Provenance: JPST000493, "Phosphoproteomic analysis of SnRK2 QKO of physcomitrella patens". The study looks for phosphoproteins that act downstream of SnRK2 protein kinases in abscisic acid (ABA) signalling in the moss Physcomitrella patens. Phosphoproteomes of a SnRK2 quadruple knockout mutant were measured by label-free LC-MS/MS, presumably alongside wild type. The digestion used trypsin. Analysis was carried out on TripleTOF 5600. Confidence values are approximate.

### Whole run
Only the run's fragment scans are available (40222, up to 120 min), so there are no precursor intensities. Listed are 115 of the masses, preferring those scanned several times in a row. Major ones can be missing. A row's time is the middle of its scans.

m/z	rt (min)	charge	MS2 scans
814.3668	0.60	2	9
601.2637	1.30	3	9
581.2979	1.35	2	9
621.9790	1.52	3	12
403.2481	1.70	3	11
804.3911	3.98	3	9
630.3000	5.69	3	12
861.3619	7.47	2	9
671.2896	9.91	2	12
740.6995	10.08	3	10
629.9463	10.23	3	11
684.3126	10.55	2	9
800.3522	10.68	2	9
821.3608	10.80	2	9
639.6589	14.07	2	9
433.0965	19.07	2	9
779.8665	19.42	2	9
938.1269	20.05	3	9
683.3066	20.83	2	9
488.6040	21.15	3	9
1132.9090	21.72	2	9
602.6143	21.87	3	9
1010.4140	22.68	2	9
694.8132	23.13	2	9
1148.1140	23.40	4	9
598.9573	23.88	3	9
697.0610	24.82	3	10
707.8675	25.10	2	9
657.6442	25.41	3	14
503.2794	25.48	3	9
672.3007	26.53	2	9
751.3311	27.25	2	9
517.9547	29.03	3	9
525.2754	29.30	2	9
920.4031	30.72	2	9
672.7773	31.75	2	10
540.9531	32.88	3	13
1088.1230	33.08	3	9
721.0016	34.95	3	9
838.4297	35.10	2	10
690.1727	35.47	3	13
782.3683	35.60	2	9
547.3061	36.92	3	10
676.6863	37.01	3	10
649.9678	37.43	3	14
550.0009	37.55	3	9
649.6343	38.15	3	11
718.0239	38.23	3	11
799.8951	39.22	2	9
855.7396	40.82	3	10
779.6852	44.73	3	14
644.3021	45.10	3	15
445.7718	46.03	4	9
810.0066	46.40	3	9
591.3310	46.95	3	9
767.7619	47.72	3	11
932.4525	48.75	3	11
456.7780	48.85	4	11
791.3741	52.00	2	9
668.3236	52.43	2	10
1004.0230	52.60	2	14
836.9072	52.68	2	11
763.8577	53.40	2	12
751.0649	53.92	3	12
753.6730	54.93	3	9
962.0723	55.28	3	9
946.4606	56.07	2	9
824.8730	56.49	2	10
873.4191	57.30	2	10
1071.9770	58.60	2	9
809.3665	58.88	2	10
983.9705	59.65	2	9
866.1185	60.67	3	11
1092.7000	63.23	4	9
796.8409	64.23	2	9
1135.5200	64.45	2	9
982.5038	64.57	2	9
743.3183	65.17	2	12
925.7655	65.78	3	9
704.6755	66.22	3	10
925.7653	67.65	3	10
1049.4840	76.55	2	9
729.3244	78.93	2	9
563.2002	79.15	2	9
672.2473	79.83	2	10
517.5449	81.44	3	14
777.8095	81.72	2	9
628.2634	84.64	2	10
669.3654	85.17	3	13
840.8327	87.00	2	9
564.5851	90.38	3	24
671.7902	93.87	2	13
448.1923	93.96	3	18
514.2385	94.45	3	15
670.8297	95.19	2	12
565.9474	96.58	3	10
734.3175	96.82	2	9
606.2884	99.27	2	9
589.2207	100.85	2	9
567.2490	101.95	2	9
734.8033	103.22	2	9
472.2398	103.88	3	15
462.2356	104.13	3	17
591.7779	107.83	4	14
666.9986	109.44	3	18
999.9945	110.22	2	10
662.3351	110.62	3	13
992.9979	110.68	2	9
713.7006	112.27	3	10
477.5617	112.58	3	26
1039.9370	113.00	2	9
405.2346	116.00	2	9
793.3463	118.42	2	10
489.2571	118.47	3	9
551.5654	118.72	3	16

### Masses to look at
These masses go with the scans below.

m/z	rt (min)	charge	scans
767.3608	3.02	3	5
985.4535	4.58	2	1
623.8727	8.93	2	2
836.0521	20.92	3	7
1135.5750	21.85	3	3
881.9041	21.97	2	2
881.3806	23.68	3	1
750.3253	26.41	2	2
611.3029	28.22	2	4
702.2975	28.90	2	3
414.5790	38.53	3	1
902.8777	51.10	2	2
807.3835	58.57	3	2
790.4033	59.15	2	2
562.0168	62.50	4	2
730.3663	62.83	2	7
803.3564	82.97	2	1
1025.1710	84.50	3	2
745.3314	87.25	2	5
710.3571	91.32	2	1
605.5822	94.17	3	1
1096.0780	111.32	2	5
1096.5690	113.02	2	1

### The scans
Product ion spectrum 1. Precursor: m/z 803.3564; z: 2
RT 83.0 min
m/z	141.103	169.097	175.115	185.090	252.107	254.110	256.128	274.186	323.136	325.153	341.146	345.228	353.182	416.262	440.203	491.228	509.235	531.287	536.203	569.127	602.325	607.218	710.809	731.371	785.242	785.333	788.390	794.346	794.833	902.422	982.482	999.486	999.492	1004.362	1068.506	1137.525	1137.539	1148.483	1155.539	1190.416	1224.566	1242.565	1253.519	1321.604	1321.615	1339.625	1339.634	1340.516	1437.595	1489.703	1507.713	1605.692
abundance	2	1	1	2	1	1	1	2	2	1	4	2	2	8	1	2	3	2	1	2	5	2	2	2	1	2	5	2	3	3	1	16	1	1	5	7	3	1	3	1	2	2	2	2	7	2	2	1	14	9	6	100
Assignment: PAPSSS[Phospho]PNGEADAAVR (85%)
Identified fragments:
141.103  a2
169.097  b2
256.128  APS internal
274.186  y2
345.228  y3
353.182  b4
416.262  y4
509.235  b6-H3PO4
531.287  y5
602.325  y6
607.218  b6
731.371  y7
788.390  y8
794.346  prec-H2O++
794.833  prec-NH3++
902.422  y9
999.486  y10
1004.362  b10
1068.506  y11-H3PO4
1148.483  y11-H2O
1155.539  y12-H3PO4
1190.416  b12
1242.565  y13-H3PO4
1253.519  y12
1339.625  y14-H3PO4
1437.595  y14
1605.692  prec

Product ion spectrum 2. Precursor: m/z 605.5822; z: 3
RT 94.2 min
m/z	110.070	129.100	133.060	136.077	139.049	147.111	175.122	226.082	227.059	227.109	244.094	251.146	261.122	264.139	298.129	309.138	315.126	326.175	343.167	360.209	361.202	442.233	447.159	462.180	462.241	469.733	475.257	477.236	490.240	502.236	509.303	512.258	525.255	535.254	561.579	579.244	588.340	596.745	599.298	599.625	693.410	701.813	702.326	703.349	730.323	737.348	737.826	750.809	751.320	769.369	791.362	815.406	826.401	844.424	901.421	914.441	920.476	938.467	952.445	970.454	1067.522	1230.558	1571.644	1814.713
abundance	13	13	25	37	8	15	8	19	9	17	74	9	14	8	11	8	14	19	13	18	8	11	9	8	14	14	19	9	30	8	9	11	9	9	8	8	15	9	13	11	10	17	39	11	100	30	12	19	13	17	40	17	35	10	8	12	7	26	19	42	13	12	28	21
Assignment: DQAGDYEGS[Phospho]SHLDNVK (60%) or DQAGDYEGSS[Phospho]HLDNVK (35%)
The site of the modification is ambiguous.
Identified fragments under the best match:
110.070  imm. H
136.077  imm. Y
147.111  y1
226.082  b2-H2O
244.094  b2
315.126  b3
442.233  LDNV internal
475.257  y4
588.340  y5
701.813  y13-H3PO4++
737.348  y14-H3PO4++
750.809  y13++
938.467  y9-H3PO4
1067.522  y10-H3PO4
1571.644  y14

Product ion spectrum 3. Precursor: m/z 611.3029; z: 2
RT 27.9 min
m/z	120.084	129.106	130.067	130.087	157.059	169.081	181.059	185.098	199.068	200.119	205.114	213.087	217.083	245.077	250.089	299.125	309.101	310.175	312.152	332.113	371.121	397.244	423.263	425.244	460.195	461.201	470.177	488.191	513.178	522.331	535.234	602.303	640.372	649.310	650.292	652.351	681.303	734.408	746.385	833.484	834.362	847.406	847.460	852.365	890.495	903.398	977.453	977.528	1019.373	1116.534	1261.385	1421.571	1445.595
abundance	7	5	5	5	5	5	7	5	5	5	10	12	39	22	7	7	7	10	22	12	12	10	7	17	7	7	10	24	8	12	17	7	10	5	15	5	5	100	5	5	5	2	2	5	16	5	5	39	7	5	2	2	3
Assignment: DESGVPDVLYK (99%)
Identified fragments:
130.087  y1-NH3
213.087  PD internal
217.083  a2
245.077  b2
310.175  y2
332.113  b3
371.121  b4-H2O
423.263  y3
488.191  b5
522.331  y4
602.303  prec-H2O++
734.408  y6
833.484  y7
890.495  y8
977.528  y9

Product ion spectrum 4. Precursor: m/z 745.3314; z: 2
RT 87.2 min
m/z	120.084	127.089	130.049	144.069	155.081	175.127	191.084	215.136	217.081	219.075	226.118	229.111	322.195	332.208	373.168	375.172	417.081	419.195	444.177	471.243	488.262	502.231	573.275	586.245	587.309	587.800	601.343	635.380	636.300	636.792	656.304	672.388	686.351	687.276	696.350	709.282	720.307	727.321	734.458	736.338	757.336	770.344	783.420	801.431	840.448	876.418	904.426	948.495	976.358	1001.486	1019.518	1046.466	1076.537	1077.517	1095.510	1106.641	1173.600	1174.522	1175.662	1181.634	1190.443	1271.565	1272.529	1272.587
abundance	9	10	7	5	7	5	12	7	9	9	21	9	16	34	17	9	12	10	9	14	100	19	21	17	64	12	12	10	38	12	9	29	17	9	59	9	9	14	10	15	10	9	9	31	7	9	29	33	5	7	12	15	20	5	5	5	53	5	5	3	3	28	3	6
Assignment: M[Oxidation]APGAFEALPS[Phospho]FR (99%)
Identified fragments:
120.084  imm. F
155.081  b2-CH4SO
191.084  a2
226.118  APG internal
419.195  AFEA internal
488.262  y4-H3PO4
502.231  PGAFE internal
586.245  y4
587.309  y11-H3PO4++
601.343  y5-H3PO4
636.300  y11++
656.304  b7-CH4SO
672.388  y6-H3PO4
696.350  prec-H3PO4++
720.307  b7
736.338  prec-H2O++
801.431  y7-H3PO4
904.426  b9
948.495  y8-H3PO4
1001.486  b10
1019.518  y9-H3PO4
1046.466  y8
1076.537  y10-H3PO4
1173.600  y11-H3PO4
1174.522  y10
1271.565  y11

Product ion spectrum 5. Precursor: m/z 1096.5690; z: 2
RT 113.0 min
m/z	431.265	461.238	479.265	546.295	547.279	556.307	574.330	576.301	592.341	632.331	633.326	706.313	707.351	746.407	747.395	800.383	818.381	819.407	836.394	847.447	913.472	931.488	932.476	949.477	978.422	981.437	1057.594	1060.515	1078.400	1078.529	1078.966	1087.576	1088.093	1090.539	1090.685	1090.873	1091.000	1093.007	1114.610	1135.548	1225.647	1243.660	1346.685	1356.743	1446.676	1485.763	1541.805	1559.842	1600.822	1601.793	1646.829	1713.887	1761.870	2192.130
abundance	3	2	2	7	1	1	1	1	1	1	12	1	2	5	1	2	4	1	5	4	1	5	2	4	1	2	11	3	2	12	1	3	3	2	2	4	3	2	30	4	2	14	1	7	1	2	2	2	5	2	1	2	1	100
Assignment: LTYTLDEIEGPLTISN[Deamidated]GNLK (98%)
Identified fragments:
431.265  y4
461.238  b4-H2O
546.295  y5
574.330  b5-H2O
592.341  b5
633.326  y6
707.351  b6
746.407  y7
818.381  b7-H2O
836.394  b7
847.447  y8
931.488  b8-H2O
949.477  b8
1057.594  y10
1060.515  b9-H2O
1078.529  b9
1087.576  prec-H2O++
1114.610  y11
1135.548  b10
1225.647  y12-H2O
1243.660  y12
1356.743  y13
1485.763  y14
1541.805  b14-H2O
1559.842  b14
1600.822  y15
1646.829  b15
1713.887  y16
1761.870  b16
2192.130  prec

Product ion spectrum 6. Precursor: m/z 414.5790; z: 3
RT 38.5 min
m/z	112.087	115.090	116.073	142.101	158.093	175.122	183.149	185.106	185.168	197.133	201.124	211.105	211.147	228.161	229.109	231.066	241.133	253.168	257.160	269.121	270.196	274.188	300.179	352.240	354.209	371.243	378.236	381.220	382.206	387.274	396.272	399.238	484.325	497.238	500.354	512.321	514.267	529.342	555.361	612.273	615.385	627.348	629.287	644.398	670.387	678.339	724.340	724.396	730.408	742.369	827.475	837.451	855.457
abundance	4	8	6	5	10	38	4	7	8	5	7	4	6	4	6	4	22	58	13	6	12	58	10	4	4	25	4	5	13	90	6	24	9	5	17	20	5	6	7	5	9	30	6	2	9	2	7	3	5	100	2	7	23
Assignment: LREIDDLIVR (99%)
Identified fragments:
112.087  imm. R-NH3
158.093  y1-NH3
175.122  y1
253.168  b2-NH3
257.160  y2-NH3
270.196  b2
274.188  y2
371.243  a3
381.220  b3-H2O
382.206  b3-NH3
387.274  y3
399.238  b3
484.325  a4
500.354  y4
512.321  b4
514.267  REID internal
615.385  y5
627.348  b5
730.408  y6
742.369  b6
837.451  b7-H2O
855.457  b7

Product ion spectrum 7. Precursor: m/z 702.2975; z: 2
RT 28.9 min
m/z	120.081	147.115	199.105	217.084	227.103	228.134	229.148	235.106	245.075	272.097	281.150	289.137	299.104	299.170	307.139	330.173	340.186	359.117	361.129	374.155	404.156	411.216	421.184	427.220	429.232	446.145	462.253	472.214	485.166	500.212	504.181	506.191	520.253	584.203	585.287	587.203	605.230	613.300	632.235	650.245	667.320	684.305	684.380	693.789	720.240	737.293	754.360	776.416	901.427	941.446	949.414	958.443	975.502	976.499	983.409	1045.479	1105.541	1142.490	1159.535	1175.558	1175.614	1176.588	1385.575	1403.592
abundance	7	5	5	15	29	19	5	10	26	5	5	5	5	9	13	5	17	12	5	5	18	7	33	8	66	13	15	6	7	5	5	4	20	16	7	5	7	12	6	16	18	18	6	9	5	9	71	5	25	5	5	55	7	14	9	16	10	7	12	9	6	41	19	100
Assignment: DENSGFSFVNC[Carbamidomethyl]K (99%)
Identified fragments:
120.081  imm. F
147.115  y1
217.084  a2
235.106  FS internal
245.075  b2
307.139  y2
359.117  b3
404.156  y3-NH3
421.184  y3
446.145  b4
485.166  b5-H2O
520.253  y4
632.235  b6-H2O
650.245  b6
667.320  y5
693.789  prec-NH3++
720.240  b7-NH3
754.360  y6
901.427  y7
958.443  y8
983.409  b9
1045.479  y9
1142.490  y10-NH3
1159.535  y10
1403.592  prec

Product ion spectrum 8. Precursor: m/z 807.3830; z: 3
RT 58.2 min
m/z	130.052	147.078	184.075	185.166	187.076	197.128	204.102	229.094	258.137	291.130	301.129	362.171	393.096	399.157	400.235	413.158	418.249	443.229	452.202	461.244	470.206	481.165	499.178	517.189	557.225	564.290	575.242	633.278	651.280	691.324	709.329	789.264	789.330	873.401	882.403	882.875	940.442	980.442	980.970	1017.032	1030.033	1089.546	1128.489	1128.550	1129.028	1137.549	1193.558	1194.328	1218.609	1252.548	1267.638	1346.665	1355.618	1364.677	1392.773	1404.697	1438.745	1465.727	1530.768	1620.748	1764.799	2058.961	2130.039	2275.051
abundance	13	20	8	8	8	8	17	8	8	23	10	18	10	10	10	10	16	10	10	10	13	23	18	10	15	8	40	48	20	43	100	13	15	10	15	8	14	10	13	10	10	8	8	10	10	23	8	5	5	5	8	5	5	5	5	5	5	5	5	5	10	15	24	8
Assignment: S[Phospho]GSGGAAWQRPGVLNSSAPVVASGQ (45%) or SGS[Phospho]GGAAWQRPGVLNSSAPVVASGQ (35%) or SGSGGAAWQRPGVLNSS[Phospho]APVVASGQ (5%) or SGSGGAAWQRPGVLNS[Phospho]SAPVVASGQ (5%)
The site of the modification is ambiguous.
Identified fragments under the best match:
130.052  y1-NH3
147.078  y1
187.076  y2-NH3
204.102  y2
291.130  y3
362.171  y4
399.157  b6-H3PO4
443.229  y5-H2O
461.244  y5
470.206  b7-H3PO4
873.401  b18-H2O++
882.403  b18++
940.442  b10-H3PO4
980.442  b20++
1089.546  y23-H2O++
1128.550  b24-H2O++
1129.028  b24-NH3++
1137.549  b24++
2058.961  b21
2130.039  b22

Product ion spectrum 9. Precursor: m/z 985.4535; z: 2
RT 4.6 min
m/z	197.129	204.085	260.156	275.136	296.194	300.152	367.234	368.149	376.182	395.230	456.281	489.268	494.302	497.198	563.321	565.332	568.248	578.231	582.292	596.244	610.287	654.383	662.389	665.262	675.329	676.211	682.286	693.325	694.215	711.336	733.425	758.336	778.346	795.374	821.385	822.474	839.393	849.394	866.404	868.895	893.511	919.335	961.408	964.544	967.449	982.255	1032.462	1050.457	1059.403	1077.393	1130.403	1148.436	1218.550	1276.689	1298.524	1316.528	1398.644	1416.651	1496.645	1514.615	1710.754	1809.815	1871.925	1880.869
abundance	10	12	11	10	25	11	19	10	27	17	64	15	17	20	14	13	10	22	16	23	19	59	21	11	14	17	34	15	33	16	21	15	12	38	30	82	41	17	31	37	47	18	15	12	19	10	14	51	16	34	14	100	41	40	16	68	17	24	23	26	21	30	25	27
Assignment: NSS[Phospho]HSTPQSAAPAPTPVVAA (40%) or NS[Phospho]SHSTPQSAAPAPTPVVAA (35%) or NSSHST[Phospho]PQSAAPAPTPVVAA (15%) or NSSHS[Phospho]TPQSAAPAPTPVVAA (10%)
The site of the modification is ambiguous.
Identified fragments under the best match:
197.129  PV internal
260.156  y3
367.234  PVVA internal
395.230  PTPV internal
456.281  y5
563.321  PAPTPV internal
565.332  PTPVVA internal
596.244  b6-H3PO4
654.383  y7
676.211  b6-H2O
694.215  b6
822.474  y9
893.511  y10
919.335  b8
964.544  y11
1050.457  b11-H3PO4
1059.403  b10-H2O
1077.393  b10
1148.436  b11
1218.550  b13-H3PO4
1276.689  y14
1298.524  b13-H2O
1316.528  b13
1416.651  b15-H3PO4
1514.615  b15
1710.754  b17
1809.815  b18
1880.869  b19

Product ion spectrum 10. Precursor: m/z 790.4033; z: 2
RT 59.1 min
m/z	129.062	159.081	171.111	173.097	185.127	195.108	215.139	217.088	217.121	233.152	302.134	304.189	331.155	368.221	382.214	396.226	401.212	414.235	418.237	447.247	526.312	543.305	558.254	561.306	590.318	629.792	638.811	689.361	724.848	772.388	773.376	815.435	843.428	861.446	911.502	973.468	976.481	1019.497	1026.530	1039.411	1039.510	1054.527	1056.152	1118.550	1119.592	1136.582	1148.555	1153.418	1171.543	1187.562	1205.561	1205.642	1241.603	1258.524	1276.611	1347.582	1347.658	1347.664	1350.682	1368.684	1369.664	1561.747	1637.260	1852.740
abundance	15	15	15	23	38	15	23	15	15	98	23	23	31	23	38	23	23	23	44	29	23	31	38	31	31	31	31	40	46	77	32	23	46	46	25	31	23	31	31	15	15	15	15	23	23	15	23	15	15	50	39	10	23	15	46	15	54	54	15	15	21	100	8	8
Assignment: LATQFQTAEQSAATL (99%)
Identified fragments:
185.127  b2
215.139  y2-H2O
233.152  y2
302.134  TAE internal
304.189  y3
396.226  b4-H2O
414.235  b4
561.306  b5
590.318  y6
689.361  b6
772.388  b7-H2O
773.376  b7-NH3
843.428  b8-H2O
861.446  b8
973.468  b9-NH3
1019.497  y10
1118.550  b10
1148.555  y11-H2O
1187.562  b11-H2O
1205.561  b11
1276.611  b12
1347.658  b13

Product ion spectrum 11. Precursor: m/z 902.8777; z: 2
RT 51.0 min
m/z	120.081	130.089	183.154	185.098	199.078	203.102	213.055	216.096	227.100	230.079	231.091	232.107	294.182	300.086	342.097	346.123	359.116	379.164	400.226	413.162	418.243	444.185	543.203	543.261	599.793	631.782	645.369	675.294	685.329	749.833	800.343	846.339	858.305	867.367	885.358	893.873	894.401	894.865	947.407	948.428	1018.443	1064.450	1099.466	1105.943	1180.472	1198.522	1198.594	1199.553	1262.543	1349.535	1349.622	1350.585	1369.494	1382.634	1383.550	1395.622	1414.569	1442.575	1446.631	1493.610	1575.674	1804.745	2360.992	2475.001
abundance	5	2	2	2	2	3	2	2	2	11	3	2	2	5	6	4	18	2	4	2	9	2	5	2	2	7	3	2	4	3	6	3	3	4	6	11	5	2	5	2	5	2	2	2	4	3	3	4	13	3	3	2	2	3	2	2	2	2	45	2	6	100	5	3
Assignment: NDEPSPM[Oxidation]AFDNNYFK (99%)
Identified fragments:
120.081  imm. F
130.089  y1-NH3
230.079  b2
294.182  y2
342.097  b3-NH3
359.116  b3
543.203  b5
631.782  y10++
675.294  y11++
685.329  y5
800.343  y6
893.873  prec-H2O++
947.407  y7
1018.443  y8
1262.543  y10
1382.634  y12-CH4SO
1446.631  y12
1575.674  y13
1804.745  prec

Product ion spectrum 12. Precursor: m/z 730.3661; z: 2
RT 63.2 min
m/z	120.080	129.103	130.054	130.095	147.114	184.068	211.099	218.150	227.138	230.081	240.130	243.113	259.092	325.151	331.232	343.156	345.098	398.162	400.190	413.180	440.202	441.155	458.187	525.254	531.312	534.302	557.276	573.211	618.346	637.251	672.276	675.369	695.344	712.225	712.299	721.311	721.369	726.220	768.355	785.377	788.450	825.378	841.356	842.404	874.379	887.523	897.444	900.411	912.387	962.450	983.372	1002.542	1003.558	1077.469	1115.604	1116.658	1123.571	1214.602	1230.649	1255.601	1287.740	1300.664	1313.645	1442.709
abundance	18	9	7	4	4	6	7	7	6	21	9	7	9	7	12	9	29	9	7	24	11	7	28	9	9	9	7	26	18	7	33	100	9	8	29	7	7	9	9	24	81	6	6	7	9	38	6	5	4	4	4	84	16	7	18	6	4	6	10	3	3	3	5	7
Assignment: DNDLDVLGSAELAK (99%)
Identified fragments:
129.103  y1-H2O
147.114  y1
218.150  y2
230.081  b2
331.232  y3
345.098  b3
441.155  b4-NH3
458.187  b4
531.312  y5
573.211  b5
618.346  y6
672.276  b6
675.369  y7
721.369  prec-H2O++
768.355  b7-NH3
785.377  b7
788.450  y8
825.378  b8-NH3
842.404  b8
887.523  y9
912.387  b9-NH3
1002.542  y10
1230.649  y12
1313.645  b13

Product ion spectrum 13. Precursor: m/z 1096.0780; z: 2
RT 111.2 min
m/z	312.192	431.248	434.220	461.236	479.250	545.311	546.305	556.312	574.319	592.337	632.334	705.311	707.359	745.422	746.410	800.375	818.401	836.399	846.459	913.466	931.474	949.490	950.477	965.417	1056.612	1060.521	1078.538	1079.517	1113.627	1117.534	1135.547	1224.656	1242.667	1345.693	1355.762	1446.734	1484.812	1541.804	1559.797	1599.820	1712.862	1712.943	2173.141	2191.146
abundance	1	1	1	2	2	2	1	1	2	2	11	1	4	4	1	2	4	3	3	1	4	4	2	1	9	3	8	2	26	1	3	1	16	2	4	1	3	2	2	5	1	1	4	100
Relative to scan 5, the neutral mass is about 0.98 Da lighter. Shared peaks include scan 5's b5, b6, b7, b8, b9 and b10. Shifted by that mass: scan 5's y5 to 545.311, y6 to 632.334, y7 to 745.422, y8 to 846.459, y10 to 1056.612.
Assignment: LTYTLDEIEGPLTISNGNLK (99%)
Identified fragments:
312.192  PLT internal
461.236  b4-H2O
479.250  b4
545.311  y5
574.319  b5-H2O
592.337  b5
632.334  y6
707.359  b6
745.422  y7
818.401  b7-H2O
836.399  b7
846.459  y8
931.474  b8-H2O
949.490  b8
1056.612  y10
1060.521  b9-H2O
1078.538  b9
1113.627  y11
1117.534  b10-H2O
1135.547  b10
1224.656  y12-H2O
1242.667  y12
1345.693  b12
1355.762  y13
1446.734  b13
1484.812  y14
1541.804  b14-H2O
1559.797  b14
1599.820  y15
2191.146  prec

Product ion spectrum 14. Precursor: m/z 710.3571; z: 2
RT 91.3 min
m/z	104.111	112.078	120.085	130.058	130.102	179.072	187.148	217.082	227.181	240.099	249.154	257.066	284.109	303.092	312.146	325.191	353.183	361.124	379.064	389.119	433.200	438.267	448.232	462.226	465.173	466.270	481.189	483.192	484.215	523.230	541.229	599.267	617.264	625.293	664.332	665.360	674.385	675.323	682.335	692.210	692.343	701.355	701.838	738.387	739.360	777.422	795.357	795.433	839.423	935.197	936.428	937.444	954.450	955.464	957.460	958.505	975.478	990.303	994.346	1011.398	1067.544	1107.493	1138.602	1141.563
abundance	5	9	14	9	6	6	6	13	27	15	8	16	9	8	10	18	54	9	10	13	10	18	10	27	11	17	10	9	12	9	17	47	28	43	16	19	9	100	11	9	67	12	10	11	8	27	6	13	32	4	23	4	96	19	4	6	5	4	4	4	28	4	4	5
Assignment: [Gln->pyro-Glu]-QQLIDTLYGTER (99%)
Identified fragments:
217.082  DT internal
240.099  b2
325.191  a3
353.183  b3
462.226  y4
466.270  b4
625.293  y5
664.332  b6-H2O
682.335  b6
701.355  prec-H2O++
701.838  prec-NH3++
738.387  y6
777.422  b7-H2O
795.433  b7
839.423  y7
936.428  y8-H2O
937.444  y8-NH3
954.450  y8
958.505  b8
1067.544  y9

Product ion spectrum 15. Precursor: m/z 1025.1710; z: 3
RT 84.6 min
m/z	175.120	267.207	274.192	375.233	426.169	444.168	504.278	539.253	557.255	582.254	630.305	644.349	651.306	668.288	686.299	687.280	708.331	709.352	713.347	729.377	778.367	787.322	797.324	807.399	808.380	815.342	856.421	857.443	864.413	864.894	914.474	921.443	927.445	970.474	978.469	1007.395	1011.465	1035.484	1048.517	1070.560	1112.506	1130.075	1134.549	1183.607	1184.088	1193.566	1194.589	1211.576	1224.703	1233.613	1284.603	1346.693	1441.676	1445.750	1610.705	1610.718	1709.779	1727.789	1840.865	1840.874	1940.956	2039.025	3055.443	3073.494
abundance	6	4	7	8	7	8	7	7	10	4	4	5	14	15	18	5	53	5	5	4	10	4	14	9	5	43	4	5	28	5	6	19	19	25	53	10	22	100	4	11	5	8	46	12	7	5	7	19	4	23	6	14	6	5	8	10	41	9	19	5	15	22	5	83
Assignment: EAGADLEEPVTVDNSTVLVVGGGGVGM[Oxidation]ETVR (99%)
Identified fragments:
175.120  y1
274.192  y2
375.233  y3
426.169  b5-H2O
444.168  b5
504.278  y4
539.253  b6-H2O
557.255  b6
651.306  y5
668.288  b7-H2O
686.299  b7
708.331  y6
797.324  b8-H2O
807.399  y7
815.342  b8
857.443  y9-CH4SO
864.413  y8
921.443  y9
978.469  y10
1011.465  b10
1035.484  y11
1070.560  y12-CH4SO
1112.506  b11
1130.075  y23++
1134.549  y12
1193.566  b12-H2O
1194.589  y24++
1211.576  b12
1233.613  y13
1346.693  y14
1445.750  y15
1610.718  b16-H2O
1709.779  b17-H2O
1727.789  b17
1840.874  b18
2039.025  b20
3073.494  prec

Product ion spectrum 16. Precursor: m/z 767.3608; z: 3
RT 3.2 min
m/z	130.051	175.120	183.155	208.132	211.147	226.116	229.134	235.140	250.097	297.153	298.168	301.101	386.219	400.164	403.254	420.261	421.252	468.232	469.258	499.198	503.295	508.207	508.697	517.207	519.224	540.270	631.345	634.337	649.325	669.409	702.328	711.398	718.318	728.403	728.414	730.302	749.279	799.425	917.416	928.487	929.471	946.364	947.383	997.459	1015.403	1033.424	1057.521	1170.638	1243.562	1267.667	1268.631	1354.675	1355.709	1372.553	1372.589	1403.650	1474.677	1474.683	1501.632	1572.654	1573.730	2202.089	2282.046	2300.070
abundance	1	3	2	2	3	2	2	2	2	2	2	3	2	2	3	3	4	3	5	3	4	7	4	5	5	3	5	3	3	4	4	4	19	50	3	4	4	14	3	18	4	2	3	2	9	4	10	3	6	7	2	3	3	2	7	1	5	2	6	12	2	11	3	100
Assignment: RRSS[Phospho]YSESPLEEAPQASVAR (50%) or RRS[Phospho]SYSESPLEEAPQASVAR (45%)
The site of the modification is ambiguous.
Identified fragments under the best match:
175.120  y1
229.134  y2-NH3
297.153  APQ internal
400.164  b6-H2O++
469.258  b4-H3PO4
503.295  y5
508.207  b8-H2O++
508.697  b8-NH3++
517.207  b8++
540.270  PLEEA internal
631.345  y6
634.337  y12++
702.328  b12-H3PO4++
728.403  y7
730.302  b5
928.487  y9
946.364  b7
1015.403  b8-H2O
1033.424  b8
1057.521  y10
1243.562  b10
1267.667  y12
1354.675  y13
1372.589  b11
1403.650  b12-H3PO4
1474.683  b13-H3PO4
1501.632  b12
1572.654  b13
2300.070  prec

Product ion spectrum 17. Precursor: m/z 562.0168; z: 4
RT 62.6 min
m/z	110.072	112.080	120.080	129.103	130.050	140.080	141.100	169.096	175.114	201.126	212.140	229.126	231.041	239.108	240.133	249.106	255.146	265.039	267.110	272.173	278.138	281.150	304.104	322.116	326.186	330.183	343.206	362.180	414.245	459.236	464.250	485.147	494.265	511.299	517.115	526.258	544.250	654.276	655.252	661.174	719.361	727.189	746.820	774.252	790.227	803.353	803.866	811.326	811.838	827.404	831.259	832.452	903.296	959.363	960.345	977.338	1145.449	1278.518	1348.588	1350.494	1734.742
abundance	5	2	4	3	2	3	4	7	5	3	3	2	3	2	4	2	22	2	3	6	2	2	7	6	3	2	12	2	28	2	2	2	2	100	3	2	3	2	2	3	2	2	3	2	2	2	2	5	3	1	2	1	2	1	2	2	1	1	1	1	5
Assignment: DC[Glutathione]HELGKFDLTGIPAAPR (80%)
Identified fragments:
110.072  imm. H
120.080  imm. F
141.100  PA-CO internal
169.096  PA internal
240.133  PAA internal
255.146  y2-NH3
267.110  HE internal
272.173  y2
326.186  y3-NH3
343.206  y3
414.245  y4
494.265  y5-NH3
511.299  y5
661.174  b3
790.227  b4
811.326  b12++
903.296  b5
1350.494  b9
1734.742  b13

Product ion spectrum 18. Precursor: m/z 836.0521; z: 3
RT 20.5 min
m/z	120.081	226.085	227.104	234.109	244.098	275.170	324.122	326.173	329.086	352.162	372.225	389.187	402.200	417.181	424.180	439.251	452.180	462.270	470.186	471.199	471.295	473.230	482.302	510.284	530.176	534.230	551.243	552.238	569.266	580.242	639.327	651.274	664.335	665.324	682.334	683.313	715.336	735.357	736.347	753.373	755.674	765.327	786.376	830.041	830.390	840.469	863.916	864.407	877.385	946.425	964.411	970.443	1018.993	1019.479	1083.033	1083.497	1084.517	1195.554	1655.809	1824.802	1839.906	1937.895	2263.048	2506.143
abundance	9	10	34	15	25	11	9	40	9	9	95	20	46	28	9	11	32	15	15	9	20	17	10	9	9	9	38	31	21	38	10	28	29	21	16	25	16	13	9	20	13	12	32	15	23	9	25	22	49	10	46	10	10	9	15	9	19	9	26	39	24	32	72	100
Assignment: ENPEVLAGAESVQDEGS[Phospho]DKVPAGK (85%)
Identified fragments:
226.085  b2-H2O
227.104  PE internal
275.170  y3
324.122  b3-NH3
326.173  PEV internal
372.225  y4
452.180  b4-H2O
470.186  b4
471.295  y5
551.243  b5-H2O
552.238  b5-NH3
569.266  b5
664.335  b6-H2O
665.324  b6-NH3
682.334  b6
735.357  b7-H2O
736.347  b7-NH3
753.373  b7
830.041  prec-H2O+++
830.390  prec-NH3+++
840.469  y9-H3PO4
863.916  y18-H3PO4++
864.407  b9-NH3
877.385  y17++
1018.993  y20++
1083.033  y22-H3PO4++
1083.497  y21++
1084.517  y11-H3PO4
1655.809  y17-H3PO4
1824.802  y18
1839.906  y19-H3PO4
1937.895  y19
2263.048  y22
2506.143  prec

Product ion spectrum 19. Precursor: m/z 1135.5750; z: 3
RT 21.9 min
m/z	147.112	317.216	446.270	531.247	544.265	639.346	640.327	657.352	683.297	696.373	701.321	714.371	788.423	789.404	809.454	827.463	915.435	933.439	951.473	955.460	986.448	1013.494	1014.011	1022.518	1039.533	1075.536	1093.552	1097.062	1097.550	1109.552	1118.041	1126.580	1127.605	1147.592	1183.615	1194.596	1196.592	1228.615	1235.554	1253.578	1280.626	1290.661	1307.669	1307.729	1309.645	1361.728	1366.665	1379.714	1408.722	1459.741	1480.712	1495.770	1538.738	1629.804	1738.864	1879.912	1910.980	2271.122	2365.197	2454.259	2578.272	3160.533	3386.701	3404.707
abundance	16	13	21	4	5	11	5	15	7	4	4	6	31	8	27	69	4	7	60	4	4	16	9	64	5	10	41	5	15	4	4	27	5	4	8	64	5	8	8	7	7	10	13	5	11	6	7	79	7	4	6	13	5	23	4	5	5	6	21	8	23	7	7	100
Assignment: AGSGVATLGLPDSPGVPSSSTASTLTAAYNDLEAVK (99%)
Identified fragments:
147.112  y1
317.216  y3
544.265  b7
639.346  b8-H2O
657.352  b8
696.373  b9-H2O
714.371  b9
788.423  y7
809.454  b10-H2O
827.463  b10
951.473  y8
1013.494  y20++
1022.518  y9
1039.533  b12
1075.536  y10-H2O
1093.552  y10
1126.580  b13
1194.596  y11
1280.626  b15
1290.661  y12-NH3
1307.669  y12
1361.728  b16-H2O
1379.714  b16
1408.722  y13
1495.770  y14
1629.804  y34-H2O++
2365.197  b27-H2O
2454.259  b28
2578.272  y26
3404.707  prec

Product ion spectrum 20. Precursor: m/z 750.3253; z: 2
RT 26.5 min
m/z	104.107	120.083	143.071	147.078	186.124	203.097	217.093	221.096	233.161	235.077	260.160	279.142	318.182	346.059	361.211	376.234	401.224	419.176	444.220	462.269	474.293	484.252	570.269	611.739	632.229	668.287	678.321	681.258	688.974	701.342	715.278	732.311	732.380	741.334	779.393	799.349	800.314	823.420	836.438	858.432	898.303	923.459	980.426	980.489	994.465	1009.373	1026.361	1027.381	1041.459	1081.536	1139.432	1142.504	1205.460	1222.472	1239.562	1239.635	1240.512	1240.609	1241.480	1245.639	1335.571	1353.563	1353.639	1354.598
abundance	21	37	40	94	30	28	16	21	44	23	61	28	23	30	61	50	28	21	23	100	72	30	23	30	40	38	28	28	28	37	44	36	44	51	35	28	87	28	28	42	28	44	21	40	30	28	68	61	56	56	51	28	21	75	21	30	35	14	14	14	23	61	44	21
Assignment: NVSM[Oxidation]DS[Phospho]PAQITLQ (95%) or NVS[Phospho]M[Oxidation]DSPAQITLQ (5%)
The site of the modification is ambiguous.
Identified fragments under the best match:
147.078  y1
186.124  a2
260.160  y2
361.211  y3
474.293  y4
632.229  b6-H3PO4
701.342  prec-H3PO4++
741.334  prec-H2O++
800.314  b8-H3PO4
898.303  b8
1026.361  b9
1041.459  b10-H3PO4
1139.432  b10
1142.504  b11-H3PO4
1222.472  b11-H2O
1240.512  b11
1335.571  b12-H2O
1353.563  b12

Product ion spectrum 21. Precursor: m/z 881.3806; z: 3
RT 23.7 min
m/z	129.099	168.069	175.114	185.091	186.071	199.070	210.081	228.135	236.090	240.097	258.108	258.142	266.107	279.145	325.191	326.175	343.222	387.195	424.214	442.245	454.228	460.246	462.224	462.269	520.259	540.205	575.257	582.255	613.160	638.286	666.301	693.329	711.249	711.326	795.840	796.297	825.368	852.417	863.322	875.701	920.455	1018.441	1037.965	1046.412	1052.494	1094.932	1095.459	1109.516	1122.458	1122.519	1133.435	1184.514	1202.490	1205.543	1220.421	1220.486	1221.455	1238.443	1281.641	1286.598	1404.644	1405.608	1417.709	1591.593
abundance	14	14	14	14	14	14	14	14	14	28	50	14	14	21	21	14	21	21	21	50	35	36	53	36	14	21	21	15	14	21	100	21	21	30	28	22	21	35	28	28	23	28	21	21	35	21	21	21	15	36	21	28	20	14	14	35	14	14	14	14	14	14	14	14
Assignment: EQPVQENLNGPSESSNS[Phospho]VGFGEEK (65%) or EQPVQENLNGPSESS[Phospho]NSVGFGEEK (20%)
The site of the modification is ambiguous.
Identified fragments under the best match:
185.091  PS internal
228.135  VQ internal
240.097  b2-H2O
258.108  b2
258.142  y2-H2O
454.228  b4
462.224  y4
666.301  y6
693.329  b6-H2O
711.326  b6
825.368  b7
875.701  prec-NH3+++
920.455  b8-H2O
1046.412  y9
1052.494  b9
1094.932  y20++
1109.516  b10
1122.519  y11-H3PO4
1133.435  y10
1184.514  y22-NH3++
1202.490  y11-H2O
1220.486  y11
1404.644  b13-H2O
1405.608  b13-NH3

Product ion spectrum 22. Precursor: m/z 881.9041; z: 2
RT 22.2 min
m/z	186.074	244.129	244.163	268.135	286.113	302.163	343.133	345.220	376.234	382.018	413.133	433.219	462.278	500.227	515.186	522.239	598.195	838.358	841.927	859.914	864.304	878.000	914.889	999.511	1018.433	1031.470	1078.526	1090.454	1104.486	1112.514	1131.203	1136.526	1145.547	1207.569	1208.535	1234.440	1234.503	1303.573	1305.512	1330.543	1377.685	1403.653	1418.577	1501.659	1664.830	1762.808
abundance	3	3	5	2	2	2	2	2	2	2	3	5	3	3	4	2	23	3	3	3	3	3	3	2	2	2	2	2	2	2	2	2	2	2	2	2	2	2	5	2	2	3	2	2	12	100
Assignment: FERPSSSEY[Phospho]AAITPK (50%) or FERPSSS[Phospho]EYAAITPK (15%) or FERPSS[Phospho]SEYAAITPK (10%) or FERPS[Phospho]SSEYAAITPK (10%)
The site of the modification is ambiguous.
Identified fragments under the best match:
244.163  y2
345.220  y3
433.219  b3
1305.512  b11
1418.577  b12
1501.659  b13-H2O
1762.808  prec

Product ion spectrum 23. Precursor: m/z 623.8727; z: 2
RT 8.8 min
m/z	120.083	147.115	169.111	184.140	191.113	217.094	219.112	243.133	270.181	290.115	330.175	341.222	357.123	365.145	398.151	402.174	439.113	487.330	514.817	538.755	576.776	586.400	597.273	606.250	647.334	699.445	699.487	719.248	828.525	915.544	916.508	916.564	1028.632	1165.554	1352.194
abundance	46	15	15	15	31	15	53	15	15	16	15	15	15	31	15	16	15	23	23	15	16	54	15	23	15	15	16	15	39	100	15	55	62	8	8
Assignment: AFISEIVGVIAK (99%)
Identified fragments:
120.083  imm. F
147.115  y1
219.112  b2
243.133  EI internal
270.181  IVG internal
341.222  GVIA internal
487.330  y5
514.817  y10++
586.400  y6
699.487  y7
828.525  y8
915.544  y9
916.508  b9
1028.632  y10

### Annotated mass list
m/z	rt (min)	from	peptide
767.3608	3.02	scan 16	RRSS[Phospho]YSESPLEEAPQASVAR (site uncertain)
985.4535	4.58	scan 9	NSS[Phospho]HSTPQSAAPAPTPVVAA (site uncertain)
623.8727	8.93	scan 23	AFISEIVGVIAK
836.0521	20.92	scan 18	ENPEVLAGAESVQDEGS[Phospho]DKVPAGK
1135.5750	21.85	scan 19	AGSGVATLGLPDSPGVPSSSTASTLTAAYNDLEAVK
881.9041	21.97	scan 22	FERPSSSEY[Phospho]AAITPK (site uncertain)
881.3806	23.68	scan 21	EQPVQENLNGPSESSNS[Phospho]VGFGEEK (site uncertain)
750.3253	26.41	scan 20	NVSM[Oxidation]DS[Phospho]PAQITLQ (site uncertain)
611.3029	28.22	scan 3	DESGVPDVLYK
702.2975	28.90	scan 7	DENSGFSFVNC[Carbamidomethyl]K
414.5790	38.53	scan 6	LREIDDLIVR
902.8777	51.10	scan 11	NDEPSPM[Oxidation]AFDNNYFK
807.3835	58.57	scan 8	S[Phospho]GSGGAAWQRPGVLNSSAPVVASGQ (site uncertain)
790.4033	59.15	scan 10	LATQFQTAEQSAATL
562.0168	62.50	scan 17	DC[Glutathione]HELGKFDLTGIPAAPR (uncertain)
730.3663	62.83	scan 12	DNDLDVLGSAELAK
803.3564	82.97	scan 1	PAPSSS[Phospho]PNGEADAAVR
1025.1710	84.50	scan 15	EAGADLEEPVTVDNSTVLVVGGGGVGM[Oxidation]ETVR
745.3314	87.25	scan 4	M[Oxidation]APGAFEALPS[Phospho]FR
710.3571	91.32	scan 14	[Gln->pyro-Glu]-QQLIDTLYGTER
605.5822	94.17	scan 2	DQAGDYEGS[Phospho]SHLDNVK (site uncertain)
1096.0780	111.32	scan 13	LTYTLDEIEGPLTISNGNLK
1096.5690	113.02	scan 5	LTYTLDEIEGPLTISN[Deamidated]GNLK